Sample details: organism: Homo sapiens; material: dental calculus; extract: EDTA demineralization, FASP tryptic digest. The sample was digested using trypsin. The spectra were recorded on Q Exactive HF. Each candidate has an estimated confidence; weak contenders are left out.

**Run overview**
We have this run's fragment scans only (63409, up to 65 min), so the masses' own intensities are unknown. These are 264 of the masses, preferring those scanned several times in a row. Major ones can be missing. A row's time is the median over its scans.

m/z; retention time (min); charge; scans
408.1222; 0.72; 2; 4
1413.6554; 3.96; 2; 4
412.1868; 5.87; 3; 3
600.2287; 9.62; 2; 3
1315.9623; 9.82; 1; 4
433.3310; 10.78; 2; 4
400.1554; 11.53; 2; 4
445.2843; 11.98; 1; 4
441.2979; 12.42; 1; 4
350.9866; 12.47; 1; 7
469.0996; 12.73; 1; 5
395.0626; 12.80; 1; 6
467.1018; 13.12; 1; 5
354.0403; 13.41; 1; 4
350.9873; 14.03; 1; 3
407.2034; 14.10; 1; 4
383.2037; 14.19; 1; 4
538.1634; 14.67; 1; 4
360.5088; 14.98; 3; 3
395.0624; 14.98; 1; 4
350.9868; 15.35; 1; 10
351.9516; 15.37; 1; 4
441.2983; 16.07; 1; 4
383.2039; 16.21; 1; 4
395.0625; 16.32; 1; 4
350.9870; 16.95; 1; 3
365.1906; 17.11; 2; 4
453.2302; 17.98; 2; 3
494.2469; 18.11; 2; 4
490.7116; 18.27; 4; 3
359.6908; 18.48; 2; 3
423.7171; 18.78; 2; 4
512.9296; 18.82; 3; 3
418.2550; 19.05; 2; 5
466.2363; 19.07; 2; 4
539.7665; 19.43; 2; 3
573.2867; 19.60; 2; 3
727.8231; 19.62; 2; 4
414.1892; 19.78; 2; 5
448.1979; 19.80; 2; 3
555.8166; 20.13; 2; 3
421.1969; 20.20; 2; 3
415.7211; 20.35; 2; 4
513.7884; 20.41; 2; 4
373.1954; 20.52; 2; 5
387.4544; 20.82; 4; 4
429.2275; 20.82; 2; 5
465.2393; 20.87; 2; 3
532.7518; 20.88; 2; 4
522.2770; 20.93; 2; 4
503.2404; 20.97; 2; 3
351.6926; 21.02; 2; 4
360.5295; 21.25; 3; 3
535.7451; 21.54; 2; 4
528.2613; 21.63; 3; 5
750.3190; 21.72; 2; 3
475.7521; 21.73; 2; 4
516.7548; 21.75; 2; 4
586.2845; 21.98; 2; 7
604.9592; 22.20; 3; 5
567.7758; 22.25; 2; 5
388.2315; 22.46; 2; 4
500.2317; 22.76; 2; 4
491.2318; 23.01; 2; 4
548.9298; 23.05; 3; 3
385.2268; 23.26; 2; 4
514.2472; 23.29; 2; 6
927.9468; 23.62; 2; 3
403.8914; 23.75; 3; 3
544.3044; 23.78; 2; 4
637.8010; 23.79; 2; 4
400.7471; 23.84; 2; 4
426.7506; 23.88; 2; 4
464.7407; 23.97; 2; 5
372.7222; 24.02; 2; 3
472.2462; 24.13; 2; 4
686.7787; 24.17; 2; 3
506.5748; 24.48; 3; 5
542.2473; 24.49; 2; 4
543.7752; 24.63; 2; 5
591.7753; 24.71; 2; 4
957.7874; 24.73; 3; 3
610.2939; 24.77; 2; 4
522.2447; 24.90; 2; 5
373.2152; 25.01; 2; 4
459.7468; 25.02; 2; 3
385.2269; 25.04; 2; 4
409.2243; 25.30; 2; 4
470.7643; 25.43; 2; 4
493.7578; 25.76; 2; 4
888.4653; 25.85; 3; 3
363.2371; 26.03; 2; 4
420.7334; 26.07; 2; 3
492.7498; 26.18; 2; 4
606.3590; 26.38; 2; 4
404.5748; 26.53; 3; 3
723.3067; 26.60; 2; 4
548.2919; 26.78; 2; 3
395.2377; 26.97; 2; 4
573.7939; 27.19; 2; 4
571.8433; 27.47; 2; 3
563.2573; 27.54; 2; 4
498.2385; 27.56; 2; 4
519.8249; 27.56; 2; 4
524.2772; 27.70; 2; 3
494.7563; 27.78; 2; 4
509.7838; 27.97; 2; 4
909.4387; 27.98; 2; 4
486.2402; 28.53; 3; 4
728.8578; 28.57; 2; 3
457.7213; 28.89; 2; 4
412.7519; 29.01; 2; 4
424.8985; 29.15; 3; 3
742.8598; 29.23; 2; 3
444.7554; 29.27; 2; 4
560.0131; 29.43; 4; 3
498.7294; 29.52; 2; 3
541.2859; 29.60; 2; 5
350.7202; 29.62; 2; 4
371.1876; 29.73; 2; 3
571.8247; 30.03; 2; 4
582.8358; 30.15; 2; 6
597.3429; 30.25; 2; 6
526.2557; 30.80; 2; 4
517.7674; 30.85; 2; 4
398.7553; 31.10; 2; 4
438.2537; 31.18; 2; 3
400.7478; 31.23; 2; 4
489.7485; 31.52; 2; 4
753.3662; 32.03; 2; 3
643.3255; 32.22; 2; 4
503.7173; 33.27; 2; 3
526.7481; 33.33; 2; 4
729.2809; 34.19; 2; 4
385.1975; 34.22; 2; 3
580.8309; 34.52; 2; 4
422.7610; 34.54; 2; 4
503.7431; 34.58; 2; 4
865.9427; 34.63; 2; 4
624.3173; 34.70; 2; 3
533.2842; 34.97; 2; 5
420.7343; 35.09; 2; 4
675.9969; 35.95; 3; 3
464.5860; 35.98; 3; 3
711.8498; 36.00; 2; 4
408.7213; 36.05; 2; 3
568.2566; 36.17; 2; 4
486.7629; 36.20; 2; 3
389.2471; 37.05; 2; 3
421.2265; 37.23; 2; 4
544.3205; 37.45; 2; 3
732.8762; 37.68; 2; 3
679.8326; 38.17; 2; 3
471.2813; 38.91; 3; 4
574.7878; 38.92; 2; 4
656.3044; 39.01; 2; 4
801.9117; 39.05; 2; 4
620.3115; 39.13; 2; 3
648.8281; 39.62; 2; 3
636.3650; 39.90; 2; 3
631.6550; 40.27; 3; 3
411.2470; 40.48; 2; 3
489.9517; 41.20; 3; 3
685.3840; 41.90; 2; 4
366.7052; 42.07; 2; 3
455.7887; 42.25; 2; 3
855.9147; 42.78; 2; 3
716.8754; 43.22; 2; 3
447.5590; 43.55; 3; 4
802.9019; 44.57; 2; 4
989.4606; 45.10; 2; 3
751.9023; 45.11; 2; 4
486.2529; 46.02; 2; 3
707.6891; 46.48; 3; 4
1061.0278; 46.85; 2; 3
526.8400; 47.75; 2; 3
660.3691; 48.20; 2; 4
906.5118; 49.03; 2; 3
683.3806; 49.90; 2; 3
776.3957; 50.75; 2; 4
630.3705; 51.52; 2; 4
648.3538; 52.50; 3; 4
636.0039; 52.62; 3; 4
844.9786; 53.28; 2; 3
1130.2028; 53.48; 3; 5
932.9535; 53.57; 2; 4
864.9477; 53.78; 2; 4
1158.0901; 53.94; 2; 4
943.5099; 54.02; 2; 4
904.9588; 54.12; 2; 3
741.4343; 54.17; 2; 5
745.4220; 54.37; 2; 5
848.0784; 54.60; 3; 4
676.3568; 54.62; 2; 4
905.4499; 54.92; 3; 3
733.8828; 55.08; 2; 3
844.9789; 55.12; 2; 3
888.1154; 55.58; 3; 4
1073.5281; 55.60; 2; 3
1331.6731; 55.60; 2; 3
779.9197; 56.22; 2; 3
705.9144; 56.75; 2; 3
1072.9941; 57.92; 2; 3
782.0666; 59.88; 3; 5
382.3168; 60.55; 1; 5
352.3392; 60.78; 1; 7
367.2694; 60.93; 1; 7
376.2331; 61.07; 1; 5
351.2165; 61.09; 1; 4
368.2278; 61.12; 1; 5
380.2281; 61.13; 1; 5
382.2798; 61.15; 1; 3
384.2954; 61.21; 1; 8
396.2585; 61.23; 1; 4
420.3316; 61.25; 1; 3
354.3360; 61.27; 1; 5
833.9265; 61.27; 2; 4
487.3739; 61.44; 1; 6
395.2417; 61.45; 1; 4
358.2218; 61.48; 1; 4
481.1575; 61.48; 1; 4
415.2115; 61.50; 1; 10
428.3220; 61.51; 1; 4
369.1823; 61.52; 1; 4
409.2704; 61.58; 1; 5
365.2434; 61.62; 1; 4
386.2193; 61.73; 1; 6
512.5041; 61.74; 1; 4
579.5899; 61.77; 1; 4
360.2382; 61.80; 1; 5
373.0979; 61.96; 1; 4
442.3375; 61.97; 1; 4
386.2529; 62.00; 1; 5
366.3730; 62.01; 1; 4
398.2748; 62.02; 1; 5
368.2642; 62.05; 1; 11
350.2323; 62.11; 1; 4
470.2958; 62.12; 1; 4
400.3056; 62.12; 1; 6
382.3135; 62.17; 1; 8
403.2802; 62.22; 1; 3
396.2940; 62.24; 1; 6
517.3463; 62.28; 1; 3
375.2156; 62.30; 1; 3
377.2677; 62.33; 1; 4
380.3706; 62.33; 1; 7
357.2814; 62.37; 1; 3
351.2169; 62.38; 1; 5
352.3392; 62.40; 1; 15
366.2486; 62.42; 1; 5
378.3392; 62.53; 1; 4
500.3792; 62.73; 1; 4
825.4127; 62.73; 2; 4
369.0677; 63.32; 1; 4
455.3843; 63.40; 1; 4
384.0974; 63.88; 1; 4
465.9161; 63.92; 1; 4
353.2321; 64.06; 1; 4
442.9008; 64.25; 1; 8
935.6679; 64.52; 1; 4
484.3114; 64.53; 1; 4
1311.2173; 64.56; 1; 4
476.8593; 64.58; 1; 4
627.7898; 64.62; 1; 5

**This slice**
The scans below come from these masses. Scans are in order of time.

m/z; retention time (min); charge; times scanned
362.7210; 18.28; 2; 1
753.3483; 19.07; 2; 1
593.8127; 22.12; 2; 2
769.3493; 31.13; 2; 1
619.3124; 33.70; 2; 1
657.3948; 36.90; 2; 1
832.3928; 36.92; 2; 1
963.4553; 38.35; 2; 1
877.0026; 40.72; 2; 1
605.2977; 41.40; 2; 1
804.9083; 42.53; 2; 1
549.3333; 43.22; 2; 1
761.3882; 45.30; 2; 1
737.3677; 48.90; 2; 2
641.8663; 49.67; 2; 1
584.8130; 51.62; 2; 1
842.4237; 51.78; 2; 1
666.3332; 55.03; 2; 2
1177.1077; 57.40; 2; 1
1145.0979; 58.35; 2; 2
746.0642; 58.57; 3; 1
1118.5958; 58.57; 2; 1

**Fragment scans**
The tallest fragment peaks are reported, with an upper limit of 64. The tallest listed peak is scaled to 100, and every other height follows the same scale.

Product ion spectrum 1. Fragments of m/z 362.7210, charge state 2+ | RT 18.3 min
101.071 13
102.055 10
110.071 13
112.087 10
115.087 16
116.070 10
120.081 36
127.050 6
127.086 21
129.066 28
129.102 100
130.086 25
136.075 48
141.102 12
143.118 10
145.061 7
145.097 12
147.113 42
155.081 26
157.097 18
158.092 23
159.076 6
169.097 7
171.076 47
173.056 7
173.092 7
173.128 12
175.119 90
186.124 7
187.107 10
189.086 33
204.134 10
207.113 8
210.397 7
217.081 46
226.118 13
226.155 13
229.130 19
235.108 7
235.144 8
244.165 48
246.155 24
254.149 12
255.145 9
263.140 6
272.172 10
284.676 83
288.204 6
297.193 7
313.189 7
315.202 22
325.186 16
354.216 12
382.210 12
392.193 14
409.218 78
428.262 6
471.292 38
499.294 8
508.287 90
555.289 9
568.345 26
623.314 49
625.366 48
Peak identities:
147.11,y1
244.17,y2
315.20,y3
471.29,y5
568.35,y6
284.68,y6^2
625.37,y7
313.19,y7^2
157.10,b2
254.15,b3
130.09,y1-17
297.19,y3-18
129.10,a2
226.16,a3
325.19,internal PGVA
Ranking:
1. VGPGVAPK	85%
2. something unlisted	15%

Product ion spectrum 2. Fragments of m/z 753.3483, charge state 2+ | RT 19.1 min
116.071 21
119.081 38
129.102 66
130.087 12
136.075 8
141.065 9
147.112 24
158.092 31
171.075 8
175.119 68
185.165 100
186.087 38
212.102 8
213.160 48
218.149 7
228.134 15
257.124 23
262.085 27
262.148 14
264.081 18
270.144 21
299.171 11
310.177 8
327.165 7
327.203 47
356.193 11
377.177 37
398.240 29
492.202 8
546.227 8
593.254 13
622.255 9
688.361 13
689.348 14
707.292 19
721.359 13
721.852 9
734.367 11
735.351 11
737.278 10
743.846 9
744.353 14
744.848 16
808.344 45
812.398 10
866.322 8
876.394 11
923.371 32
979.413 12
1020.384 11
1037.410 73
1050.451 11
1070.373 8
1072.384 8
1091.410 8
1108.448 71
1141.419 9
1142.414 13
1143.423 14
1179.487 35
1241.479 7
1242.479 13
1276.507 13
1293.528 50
Peak identities:
175.12,y1
622.26,y5
737.28,y6
866.32,y7
979.41,y8
1050.45,y9
158.09,y1-17
744.35,prec-18^2
744.85,prec-17^2
Ranking:
1. KAQQALEDETGC(+57.02)R	90%

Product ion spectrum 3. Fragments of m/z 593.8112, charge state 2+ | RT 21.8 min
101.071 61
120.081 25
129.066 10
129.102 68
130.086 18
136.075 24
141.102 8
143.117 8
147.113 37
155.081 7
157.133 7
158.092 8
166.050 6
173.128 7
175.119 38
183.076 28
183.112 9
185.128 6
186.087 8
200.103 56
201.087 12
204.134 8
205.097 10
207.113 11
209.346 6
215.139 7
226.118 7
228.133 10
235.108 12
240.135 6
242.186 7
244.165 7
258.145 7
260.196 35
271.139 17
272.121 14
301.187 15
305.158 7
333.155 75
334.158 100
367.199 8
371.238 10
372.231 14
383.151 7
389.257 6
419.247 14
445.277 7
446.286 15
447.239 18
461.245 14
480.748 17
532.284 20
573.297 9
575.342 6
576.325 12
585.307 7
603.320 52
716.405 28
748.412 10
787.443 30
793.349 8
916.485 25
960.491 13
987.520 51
Peak identities:
175.12,y1
461.25,y5
532.28,y6
603.32,y7
716.41,y8
787.44,y9
916.49,y10
987.52,y11
200.10,b2
271.14,b3
158.09,y1-17
183.08,b2-17
383.15,b4-17
272.12,internal AEA
101.07,Imm-Q
Ranking:
1. AQAEAIAAGTGAR	99%

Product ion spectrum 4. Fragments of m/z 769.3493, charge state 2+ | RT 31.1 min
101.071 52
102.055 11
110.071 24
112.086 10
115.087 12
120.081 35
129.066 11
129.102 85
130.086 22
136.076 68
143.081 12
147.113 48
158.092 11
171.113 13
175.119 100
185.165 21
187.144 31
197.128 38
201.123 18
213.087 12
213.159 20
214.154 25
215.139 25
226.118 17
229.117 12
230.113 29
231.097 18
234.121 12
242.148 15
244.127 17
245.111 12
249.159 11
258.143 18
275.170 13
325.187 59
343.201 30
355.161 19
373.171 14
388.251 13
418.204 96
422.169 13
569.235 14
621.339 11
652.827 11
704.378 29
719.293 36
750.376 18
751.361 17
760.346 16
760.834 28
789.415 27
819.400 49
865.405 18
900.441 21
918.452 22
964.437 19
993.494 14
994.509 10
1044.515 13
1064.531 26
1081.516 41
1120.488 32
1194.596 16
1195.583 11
Peak identities:
175.12,y1
418.20,y4
719.29,y7
704.38,b6
819.40,b7
1120.49,b10
158.09,y1-17
760.35,prec-18^2
760.83,prec-17^2
102.06,Imm-E
112.09,Imm-R-17
120.08,Imm-F
Ranking:
1. RGETLFN(+0.98)EGDAGDR	50%
2. something unlisted	50%

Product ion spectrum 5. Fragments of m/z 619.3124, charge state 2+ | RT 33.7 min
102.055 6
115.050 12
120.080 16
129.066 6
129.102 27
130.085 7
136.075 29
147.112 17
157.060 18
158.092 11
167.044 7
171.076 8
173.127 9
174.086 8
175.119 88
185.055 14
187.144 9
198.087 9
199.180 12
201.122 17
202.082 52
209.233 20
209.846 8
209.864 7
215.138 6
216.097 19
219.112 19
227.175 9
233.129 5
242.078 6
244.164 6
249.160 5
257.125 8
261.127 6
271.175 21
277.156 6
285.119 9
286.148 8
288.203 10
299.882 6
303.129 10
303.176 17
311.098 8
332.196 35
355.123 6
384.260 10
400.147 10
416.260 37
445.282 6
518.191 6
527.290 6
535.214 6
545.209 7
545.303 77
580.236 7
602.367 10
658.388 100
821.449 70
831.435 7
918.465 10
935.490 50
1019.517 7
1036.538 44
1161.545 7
Peak identities:
175.12,y1
303.18,y2
416.26,y3
545.30,y4
658.39,y5
821.45,y6
935.49,y7
1036.54,y8
202.08,b2
303.13,b3
580.24,b5
158.09,y1-17
286.15,y2-17
527.29,y4-18
918.47,y7-17
1019.52,y8-17
185.06,b2-17
285.12,b3-18
400.15,b4-17
174.09,a2
198.09,internal NT-18
216.10,internal NT
249.16,internal YL-28
277.16,internal YL
102.06,Imm-E
136.08,Imm-Y
Ranking:
1. SNTNYLELQR	99%

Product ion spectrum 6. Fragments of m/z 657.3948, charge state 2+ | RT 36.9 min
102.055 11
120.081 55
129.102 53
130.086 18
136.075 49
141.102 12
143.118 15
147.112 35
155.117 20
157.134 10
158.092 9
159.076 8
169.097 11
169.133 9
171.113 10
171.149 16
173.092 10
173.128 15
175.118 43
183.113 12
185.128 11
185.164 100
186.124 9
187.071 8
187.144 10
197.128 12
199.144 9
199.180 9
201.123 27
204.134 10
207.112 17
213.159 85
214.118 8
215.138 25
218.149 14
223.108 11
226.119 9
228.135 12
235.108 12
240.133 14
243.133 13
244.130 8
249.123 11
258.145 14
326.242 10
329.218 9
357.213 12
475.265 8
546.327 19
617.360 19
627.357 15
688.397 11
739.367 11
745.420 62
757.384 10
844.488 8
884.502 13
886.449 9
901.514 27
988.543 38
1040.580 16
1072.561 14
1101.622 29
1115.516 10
Peak identities:
147.11,y1
218.15,y2
546.33,y6
617.36,y7
688.40,y8
745.42,y9
844.49,y10
901.51,y11
988.54,y12
1101.62,y13
213.16,b2
326.24,b3
129.10,y1-18
130.09,y1-17
201.12,y2-17
185.16,a2
157.13,internal AI-28
159.08,internal SA
185.13,internal AI
214.12,internal GVG
226.12,internal SGV-18
228.14,internal VGA
240.13,internal LSG-18
244.13,internal SGV
258.15,internal LSG
357.21,internal VLSG
Ranking:
1. IVLSGVGAAGSAIAK	99%

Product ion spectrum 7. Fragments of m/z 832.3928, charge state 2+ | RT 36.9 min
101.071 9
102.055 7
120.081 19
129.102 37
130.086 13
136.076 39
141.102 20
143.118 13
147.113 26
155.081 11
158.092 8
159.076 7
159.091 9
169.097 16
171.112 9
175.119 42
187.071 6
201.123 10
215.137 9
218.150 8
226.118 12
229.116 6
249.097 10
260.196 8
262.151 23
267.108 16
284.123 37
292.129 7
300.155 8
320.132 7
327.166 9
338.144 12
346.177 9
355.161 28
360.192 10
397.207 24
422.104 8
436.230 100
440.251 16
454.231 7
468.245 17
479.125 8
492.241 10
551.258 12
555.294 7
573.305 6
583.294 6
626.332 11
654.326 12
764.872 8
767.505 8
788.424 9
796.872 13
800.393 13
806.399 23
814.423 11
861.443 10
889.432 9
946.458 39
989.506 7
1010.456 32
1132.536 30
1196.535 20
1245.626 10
Peak identities:
175.12,y1
262.15,y2
492.24,y4
806.40,y8
1010.46,y10
1196.54,y11
796.87,y15^2
169.10,b2
226.12,b3
355.16,b4
468.25,b5
654.33,b6
158.09,y1-17
889.43,y9-64
946.46,y10-64
1132.54,y11-64
1245.63,y12-64
764.87,y15-64^2
141.10,a2
327.17,a4
440.25,a5
626.33,a6
800.39,prec-64^2
284.12,internal PGE
300.16,internal GEL
397.21,internal PGEL
102.06,Imm-E
159.09,Imm-W
Ranking:
1. APGELWGM(+15.99)GGTVTESR	99%

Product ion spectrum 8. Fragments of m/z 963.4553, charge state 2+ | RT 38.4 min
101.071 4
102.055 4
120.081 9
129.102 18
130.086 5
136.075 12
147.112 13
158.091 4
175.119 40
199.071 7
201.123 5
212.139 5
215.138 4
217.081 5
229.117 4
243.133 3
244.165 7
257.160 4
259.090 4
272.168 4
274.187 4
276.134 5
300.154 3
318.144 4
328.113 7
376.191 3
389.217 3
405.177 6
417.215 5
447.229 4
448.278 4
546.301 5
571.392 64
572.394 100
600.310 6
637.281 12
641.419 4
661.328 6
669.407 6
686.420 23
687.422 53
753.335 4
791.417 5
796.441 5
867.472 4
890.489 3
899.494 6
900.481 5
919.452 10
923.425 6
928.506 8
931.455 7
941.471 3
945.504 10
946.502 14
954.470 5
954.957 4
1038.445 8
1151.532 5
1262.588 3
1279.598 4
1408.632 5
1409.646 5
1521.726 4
Peak identities:
175.12,y1
376.19,y4
447.23,y5
546.30,y6
661.33,y7
923.43,y9
1038.45,y10
1151.53,y11
1279.60,y12
1408.63,y13
1521.73,y14
276.13,b2
405.18,b3
158.09,y1-17
1262.59,y12-17
212.14,b2-64
931.46,prec-64^2
101.07,Imm-Q
102.06,Imm-E
120.08,Imm-F
1409.65,y13 M+1
Ranking:
1. M(+15.99)KELEQIDFDDVAGSGR	99%

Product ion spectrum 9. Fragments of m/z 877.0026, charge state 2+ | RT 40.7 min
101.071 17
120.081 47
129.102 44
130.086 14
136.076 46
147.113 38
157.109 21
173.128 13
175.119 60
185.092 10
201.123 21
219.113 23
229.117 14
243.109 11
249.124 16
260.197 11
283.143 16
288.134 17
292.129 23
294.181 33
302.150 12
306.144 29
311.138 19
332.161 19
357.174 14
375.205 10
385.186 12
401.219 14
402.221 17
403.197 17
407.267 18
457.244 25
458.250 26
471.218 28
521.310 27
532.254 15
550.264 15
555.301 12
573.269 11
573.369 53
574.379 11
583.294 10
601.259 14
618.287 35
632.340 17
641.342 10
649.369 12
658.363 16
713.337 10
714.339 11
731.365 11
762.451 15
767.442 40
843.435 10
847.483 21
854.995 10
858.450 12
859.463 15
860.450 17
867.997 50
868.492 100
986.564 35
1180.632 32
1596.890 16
Peak identities:
175.12,y1
573.37,y5
986.56,y10
1596.89,y16
767.44,b7
1180.63,b12
641.34,b13^2
157.11,y1-18
632.34,b13-18^2
868.00,prec-18^2
868.49,prec-17^2
357.17,internal DALG
Ranking:
1. RPVVVTDALGGDTIAIR	90%

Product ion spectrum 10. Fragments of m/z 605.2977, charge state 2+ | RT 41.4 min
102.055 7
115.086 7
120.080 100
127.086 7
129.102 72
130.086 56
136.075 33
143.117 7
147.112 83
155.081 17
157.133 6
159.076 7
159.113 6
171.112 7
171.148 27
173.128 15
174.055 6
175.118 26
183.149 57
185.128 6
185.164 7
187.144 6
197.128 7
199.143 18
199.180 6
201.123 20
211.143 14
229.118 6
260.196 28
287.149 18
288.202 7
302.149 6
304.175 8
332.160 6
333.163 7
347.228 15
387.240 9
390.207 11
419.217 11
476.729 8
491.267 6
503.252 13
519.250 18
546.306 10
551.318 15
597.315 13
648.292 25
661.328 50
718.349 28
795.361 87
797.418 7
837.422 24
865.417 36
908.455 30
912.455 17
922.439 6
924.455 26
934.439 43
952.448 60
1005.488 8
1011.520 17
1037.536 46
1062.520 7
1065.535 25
Peak identities:
175.12,y1
390.21,y4
519.25,y5
648.29,y6
795.36,y7
1005.49,y9
503.25,y9^2
1062.52,y10
302.15,b3
102.06,Imm-E
120.08,Imm-F
Ranking:
1. FGPIFEEASGR	99%

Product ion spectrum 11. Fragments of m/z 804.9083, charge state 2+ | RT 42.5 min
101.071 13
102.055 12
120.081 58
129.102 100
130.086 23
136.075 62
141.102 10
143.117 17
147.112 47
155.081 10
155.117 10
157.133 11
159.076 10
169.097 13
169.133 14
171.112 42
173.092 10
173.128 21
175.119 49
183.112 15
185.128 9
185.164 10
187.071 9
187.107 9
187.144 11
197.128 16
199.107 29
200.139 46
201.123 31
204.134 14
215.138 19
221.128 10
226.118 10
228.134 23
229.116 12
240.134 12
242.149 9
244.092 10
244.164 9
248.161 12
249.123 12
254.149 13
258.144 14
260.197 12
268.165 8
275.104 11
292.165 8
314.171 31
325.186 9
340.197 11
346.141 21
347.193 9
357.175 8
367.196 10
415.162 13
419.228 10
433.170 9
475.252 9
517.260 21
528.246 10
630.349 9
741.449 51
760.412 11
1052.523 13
Peak identities:
147.11,y1
347.19,y3
475.25,y4
1052.52,y9
199.11,b2
357.18,b4
129.10,y1-18
130.09,y1-17
258.14,y2-18
171.11,a2
101.07,Imm-Q
102.06,Imm-E
120.08,Imm-F
Ranking:
1. TPTGSLTDLTFQAEK	80%
2. something unlisted	20%

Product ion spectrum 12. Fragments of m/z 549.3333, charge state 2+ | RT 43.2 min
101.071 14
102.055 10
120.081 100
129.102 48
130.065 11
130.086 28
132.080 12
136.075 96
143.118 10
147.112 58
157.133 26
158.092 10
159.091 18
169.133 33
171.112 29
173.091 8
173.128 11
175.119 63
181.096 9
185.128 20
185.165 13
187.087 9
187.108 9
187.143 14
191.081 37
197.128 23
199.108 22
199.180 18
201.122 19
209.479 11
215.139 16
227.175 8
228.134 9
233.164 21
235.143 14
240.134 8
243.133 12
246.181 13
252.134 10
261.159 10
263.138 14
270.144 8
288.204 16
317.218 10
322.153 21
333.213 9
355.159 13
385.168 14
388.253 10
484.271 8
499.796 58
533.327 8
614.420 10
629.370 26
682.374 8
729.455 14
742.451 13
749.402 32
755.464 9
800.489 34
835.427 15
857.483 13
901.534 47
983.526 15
Peak identities:
147.11,y1
246.18,y2
317.22,y3
388.25,y4
614.42,y6
729.46,y7
800.49,y8
901.53,y9
499.80,y10^2
197.13,b2
129.10,y1-18
130.09,y1-17
169.13,a2
252.13,internal PTA-18
270.14,internal PTA
385.17,internal PTAD
Ranking:
1. VPTADLLAAVK	99%

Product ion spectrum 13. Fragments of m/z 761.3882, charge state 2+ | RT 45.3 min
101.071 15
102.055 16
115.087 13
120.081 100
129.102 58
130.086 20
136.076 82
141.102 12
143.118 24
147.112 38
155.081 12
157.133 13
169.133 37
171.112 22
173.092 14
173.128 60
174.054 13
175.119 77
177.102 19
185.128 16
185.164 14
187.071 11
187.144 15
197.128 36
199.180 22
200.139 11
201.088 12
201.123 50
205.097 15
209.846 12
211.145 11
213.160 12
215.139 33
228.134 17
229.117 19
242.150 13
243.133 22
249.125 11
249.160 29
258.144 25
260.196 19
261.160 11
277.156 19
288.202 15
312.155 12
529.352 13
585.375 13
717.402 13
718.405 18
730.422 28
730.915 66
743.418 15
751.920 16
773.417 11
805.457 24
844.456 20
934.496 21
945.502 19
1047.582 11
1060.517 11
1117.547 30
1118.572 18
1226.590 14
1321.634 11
Peak identities:
175.12,y1
288.20,y2
529.35,y5
773.42,y7
844.46,y8
945.50,y9
1060.52,y10
1117.55,y11
1321.63,y13
201.12,b2
258.14,b3
173.13,a2
242.15,internal VAA
102.06,Imm-E
120.08,Imm-F
Ranking:
1. SIGFGDTAEDVAALR	90%

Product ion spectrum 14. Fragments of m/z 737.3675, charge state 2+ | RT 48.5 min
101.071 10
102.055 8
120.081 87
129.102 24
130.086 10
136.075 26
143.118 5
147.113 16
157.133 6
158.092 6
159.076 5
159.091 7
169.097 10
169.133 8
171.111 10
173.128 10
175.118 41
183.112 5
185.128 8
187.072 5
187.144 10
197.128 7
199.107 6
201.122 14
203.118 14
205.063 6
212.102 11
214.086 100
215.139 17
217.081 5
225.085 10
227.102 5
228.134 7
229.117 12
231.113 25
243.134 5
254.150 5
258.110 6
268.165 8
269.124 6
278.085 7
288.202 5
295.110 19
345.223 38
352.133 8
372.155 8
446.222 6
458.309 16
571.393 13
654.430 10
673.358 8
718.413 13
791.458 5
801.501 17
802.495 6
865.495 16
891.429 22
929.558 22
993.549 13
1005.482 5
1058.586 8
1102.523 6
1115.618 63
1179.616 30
Peak identities:
175.12,y1
288.20,y2
345.22,y3
458.31,y4
571.39,y5
865.50,y7
993.55,y8
1179.62,y10
295.11,b2
352.13,b3
158.09,y1-17
654.43,y6-64
801.50,y7-64
929.56,y8-64
1115.62,y10-64
231.11,b2-64
101.07,Imm-Q
102.06,Imm-E
120.08,Imm-F
Ranking:
1. FM(+15.99)GEQFM(+15.99)LIGIR	99%

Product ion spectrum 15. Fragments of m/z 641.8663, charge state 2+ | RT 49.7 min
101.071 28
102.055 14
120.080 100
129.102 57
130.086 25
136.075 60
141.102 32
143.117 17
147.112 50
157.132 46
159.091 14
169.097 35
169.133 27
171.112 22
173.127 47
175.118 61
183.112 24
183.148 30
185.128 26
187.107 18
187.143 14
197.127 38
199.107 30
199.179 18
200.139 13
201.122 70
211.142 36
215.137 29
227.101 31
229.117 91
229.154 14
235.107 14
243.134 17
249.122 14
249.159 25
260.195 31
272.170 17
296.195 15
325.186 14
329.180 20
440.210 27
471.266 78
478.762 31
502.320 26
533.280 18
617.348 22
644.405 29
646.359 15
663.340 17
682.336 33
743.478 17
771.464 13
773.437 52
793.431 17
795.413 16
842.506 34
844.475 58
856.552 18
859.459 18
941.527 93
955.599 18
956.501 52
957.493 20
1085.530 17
Peak identities:
147.11,y1
260.20,y2
502.32,y4
617.35,y5
773.44,y7
844.48,y8
941.53,y9
471.27,y9^2
229.12,b2
129.10,y1-18
130.09,y1-17
201.12,a2
325.19,internal PAGV
440.21,internal PAGVD
102.06,Imm-E
Ranking:
1. LDLPAGVDIEIK	99%

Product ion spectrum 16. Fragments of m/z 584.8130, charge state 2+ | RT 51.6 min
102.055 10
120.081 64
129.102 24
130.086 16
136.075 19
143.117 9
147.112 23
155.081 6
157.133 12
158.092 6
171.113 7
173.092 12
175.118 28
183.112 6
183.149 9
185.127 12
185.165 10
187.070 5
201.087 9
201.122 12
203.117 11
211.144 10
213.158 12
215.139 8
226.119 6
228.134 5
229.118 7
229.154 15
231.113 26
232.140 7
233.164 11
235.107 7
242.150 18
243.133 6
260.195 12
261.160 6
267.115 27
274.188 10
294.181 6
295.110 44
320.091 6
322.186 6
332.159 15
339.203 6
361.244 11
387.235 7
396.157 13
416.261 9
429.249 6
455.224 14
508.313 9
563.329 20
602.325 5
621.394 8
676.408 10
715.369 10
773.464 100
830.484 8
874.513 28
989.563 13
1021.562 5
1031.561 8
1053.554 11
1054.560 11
Peak identities:
175.12,y1
232.14,y2
416.26,y4
563.33,y5
676.41,y6
773.46,y7
387.24,y7^2
874.51,y8
295.11,b2
396.16,b3
158.09,y1-17
429.25,y8-17^2
231.11,b2-64
332.16,b3-64
267.12,a2
143.12,internal LG-28
157.13,internal AL-28
171.11,internal LG
183.15,internal PL-28
185.13,internal AL
211.14,internal PL
233.16,internal LF-28
242.15,internal ALG
261.16,internal LF
120.08,Imm-F
Ranking:
1. M(+15.99)FTPLFALGR	99%

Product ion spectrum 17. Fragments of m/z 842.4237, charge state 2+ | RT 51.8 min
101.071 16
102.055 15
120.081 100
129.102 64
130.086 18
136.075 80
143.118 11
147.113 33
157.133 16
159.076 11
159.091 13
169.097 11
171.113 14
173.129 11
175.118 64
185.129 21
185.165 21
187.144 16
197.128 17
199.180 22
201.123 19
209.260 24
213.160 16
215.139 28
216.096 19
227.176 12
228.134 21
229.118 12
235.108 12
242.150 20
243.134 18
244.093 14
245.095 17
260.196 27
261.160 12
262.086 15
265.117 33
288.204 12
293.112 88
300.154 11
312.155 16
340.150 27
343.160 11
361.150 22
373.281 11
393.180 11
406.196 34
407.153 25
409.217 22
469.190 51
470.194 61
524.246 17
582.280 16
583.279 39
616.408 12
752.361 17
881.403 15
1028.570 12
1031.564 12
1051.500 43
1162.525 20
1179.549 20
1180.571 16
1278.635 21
Peak identities:
175.12,y1
409.22,y3
524.25,y4
752.36,y6
881.40,y7
1051.50,y9
1179.55,y10
1278.64,y11
293.11,b2
406.20,b3
1162.53,y10-17
265.12,a2
300.15,internal GLE
101.07,Imm-Q
102.06,Imm-E
120.08,Imm-F
136.08,Imm-Y
Ranking:
1. YEIVQGLEIDDFSR	90%

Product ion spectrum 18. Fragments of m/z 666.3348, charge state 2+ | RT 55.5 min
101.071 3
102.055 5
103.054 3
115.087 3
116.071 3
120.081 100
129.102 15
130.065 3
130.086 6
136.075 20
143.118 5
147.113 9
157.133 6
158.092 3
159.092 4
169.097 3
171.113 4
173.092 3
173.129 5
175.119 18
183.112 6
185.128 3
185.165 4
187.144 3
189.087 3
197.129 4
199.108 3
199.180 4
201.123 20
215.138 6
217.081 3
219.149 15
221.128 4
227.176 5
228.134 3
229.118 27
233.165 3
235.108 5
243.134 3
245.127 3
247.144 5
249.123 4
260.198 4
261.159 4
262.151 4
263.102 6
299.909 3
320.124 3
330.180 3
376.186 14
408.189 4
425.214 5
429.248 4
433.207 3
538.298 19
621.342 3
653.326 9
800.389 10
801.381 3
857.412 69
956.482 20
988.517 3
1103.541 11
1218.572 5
Peak identities:
175.12,y1
262.15,y2
425.21,y3
538.30,y4
653.33,y5
800.39,y6
857.41,y7
956.48,y8
1103.54,y9
1218.57,y10
229.12,b2
376.19,b3
158.09,y1-17
245.13,y2-17
408.19,y3-17
201.12,a2
219.15,internal FV-28
235.11,internal DF-28
247.14,internal FV
263.10,internal DF
320.12,internal GFD
433.21,internal GFDI
120.08,Imm-F
136.08,Imm-Y
Ranking:
1. LDFVGFDIYSR	99%

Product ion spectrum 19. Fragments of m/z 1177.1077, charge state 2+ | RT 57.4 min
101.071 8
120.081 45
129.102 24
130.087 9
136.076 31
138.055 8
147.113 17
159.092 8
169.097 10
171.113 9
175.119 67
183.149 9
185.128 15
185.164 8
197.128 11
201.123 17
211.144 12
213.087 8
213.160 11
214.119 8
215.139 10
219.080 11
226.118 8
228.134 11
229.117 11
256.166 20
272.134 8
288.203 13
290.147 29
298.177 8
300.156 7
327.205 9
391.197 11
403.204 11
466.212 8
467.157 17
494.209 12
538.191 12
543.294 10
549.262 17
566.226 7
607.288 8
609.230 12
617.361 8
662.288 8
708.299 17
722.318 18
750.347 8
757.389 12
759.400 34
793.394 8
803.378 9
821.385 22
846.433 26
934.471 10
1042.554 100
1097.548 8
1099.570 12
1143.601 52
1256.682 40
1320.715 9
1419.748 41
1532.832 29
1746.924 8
Peak identities:
175.12,y1
290.15,y2
391.20,y3
549.26,y5
759.40,y7
846.43,y8
1042.55,y10
1143.60,y11
1256.68,y12
1419.75,y13
1532.83,y14
1746.92,y16
185.13,b2
403.20,b4
607.29,b6
722.32,b7
821.39,b8
934.47,b9
1097.55,b10
272.13,y2-18
803.38,b8-18
793.39,a8
171.11,internal IG
183.15,internal PI-28
185.16,internal VL-28
197.13,internal PV
211.14,internal PI
213.16,internal VL
215.14,internal LT
219.08,internal SM
298.18,internal TPV
120.08,Imm-F
136.08,Imm-Y
Ranking:
1. IASMGFDVLYLTPVSPIGTTN(+0.98)R	99%

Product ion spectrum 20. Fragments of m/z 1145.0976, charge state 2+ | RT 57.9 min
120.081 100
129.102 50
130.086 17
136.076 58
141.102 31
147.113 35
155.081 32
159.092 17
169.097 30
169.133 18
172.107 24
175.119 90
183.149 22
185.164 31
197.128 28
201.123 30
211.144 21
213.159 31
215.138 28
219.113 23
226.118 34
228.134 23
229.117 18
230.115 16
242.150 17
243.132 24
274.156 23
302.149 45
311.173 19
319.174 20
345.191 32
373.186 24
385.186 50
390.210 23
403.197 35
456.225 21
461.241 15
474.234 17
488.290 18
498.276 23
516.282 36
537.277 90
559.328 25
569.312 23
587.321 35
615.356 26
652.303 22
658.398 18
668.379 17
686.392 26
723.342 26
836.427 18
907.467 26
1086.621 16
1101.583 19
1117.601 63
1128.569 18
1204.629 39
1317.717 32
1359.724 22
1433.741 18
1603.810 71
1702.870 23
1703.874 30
Peak identities:
175.12,y1
319.17,y3
390.21,y4
537.28,y5
652.30,y6
723.34,y7
836.43,y8
907.47,y9
1117.60,y11
1204.63,y12
1317.72,y13
1603.81,y16
1702.87,y17
169.10,b2
226.12,b3
373.19,b4
474.23,b5
587.32,b6
686.39,b7
302.15,y3-17
456.23,b5-18
569.31,b6-18
668.38,b7-18
141.10,a2
345.19,a4
559.33,a6
155.08,internal PG
183.15,internal PI-28
185.16,internal LV-28
197.13,internal TL-18
201.12,internal LS
211.14,internal PI
213.16,internal LV
215.14,internal TL
219.11,internal FA
229.12,internal DL
403.20,internal PGFT
516.28,internal PGFTL
120.08,Imm-F
1703.87,y17 M+1
Ranking:
1. APGFTLVGNDLSPIALADFAGSR	99%

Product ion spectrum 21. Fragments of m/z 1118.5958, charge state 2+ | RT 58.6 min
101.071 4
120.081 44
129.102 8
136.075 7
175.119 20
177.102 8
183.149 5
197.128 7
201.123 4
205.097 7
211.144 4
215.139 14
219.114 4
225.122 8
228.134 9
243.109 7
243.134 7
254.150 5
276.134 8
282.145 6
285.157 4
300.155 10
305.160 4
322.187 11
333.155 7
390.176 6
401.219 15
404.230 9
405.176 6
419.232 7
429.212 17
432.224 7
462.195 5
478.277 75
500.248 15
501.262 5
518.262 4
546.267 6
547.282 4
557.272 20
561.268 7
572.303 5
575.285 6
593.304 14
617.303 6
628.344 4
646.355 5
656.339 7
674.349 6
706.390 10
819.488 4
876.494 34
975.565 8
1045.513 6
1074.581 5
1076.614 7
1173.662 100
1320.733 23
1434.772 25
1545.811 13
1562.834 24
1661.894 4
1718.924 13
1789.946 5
Peak identities:
175.12,y1
322.19,y2
478.28,y4
593.30,y5
706.39,y6
876.49,y8
975.57,y9
1076.61,y10
1173.66,y11
1320.73,y12
1434.77,y13
1562.83,y14
1661.89,y15
1718.92,y16
1789.95,y17
243.13,b2
300.16,b3
518.26,b5
575.29,b6
674.35,b7
305.16,y2-17
404.23,y3-17
1545.81,y14-17
225.12,b2-18
282.15,b3-18
429.21,b4-18
500.25,b5-18
557.27,b6-18
656.34,b7-18
1045.51,b10-18
215.14,a2
646.36,a7
177.10,internal GF-28
201.12,internal TV
205.10,internal GF
219.11,internal FA
228.13,internal VQ
243.11,internal QN
276.13,internal GFA
285.16,internal GVQ
333.16,internal GFAG
390.18,internal QNF
101.07,Imm-Q
120.08,Imm-F
Ranking:
1. EIGFAGVQNFPTVGLIDGVFR	99%

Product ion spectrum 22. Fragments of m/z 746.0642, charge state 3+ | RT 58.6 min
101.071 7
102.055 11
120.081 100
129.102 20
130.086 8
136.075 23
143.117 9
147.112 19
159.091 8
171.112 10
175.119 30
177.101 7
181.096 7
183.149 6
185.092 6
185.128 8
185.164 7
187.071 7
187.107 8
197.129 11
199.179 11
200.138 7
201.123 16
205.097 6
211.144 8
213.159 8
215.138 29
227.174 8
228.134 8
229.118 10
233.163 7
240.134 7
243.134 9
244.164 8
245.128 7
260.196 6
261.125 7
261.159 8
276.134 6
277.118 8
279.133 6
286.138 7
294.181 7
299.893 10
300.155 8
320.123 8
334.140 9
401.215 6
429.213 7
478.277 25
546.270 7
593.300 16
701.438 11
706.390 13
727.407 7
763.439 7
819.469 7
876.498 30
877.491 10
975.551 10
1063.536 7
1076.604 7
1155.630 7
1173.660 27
Same neutral mass as scan 21, at another charge and at about the same time. Shared peaks include scan 21's y1, y4, y5, y6, y8, y9, y10 and y11.
Peak identities:
175.12,y1
478.28,y4
593.30,y5
706.39,y6
819.47,y7
876.50,y8
975.55,y9
1076.60,y10
1173.66,y11
243.13,b2
300.16,b3
1063.54,b10
1155.63,y11-18
429.21,b4-18
102.06,a1
215.14,a2
143.12,internal IG-28
171.11,internal IG
177.10,internal GF-28
199.18,internal LI-28
200.14,internal VQ-28
201.12,internal TV
205.10,internal GF
227.17,internal LI
228.13,internal VQ
229.12,internal ID
245.13,internal FP
276.13,internal GFA
286.14,internal IDG
101.07,Imm-Q
120.08,Imm-F
Ranking:
1. EIGFAGVQNFPTVGLIDGVFR	99%

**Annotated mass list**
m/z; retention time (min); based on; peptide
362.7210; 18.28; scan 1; VGPGVAPK
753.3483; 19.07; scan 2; KAQQALEDETGC(+57.02)R
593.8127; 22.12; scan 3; AQAEAIAAGTGAR
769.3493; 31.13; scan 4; RGETLFN(+0.98)EGDAGDR (only a guess)
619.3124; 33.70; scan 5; SNTNYLELQR
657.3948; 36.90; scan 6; IVLSGVGAAGSAIAK
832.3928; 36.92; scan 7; APGELWGM(+15.99)GGTVTESR
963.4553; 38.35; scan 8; M(+15.99)KELEQIDFDDVAGSGR
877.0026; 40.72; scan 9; RPVVVTDALGGDTIAIR
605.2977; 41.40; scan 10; FGPIFEEASGR
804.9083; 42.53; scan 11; TPTGSLTDLTFQAEK (uncertain)
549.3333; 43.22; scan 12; VPTADLLAAVK
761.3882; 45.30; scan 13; SIGFGDTAEDVAALR
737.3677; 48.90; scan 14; FM(+15.99)GEQFM(+15.99)LIGIR
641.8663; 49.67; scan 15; LDLPAGVDIEIK
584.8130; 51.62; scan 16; M(+15.99)FTPLFALGR
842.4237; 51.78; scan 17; YEIVQGLEIDDFSR
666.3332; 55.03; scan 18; LDFVGFDIYSR
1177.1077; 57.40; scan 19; IASMGFDVLYLTPVSPIGTTN(+0.98)R
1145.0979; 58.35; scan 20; APGFTLVGNDLSPIALADFAGSR
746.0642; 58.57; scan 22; EIGFAGVQNFPTVGLIDGVFR
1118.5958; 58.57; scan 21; EIGFAGVQNFPTVGLIDGVFR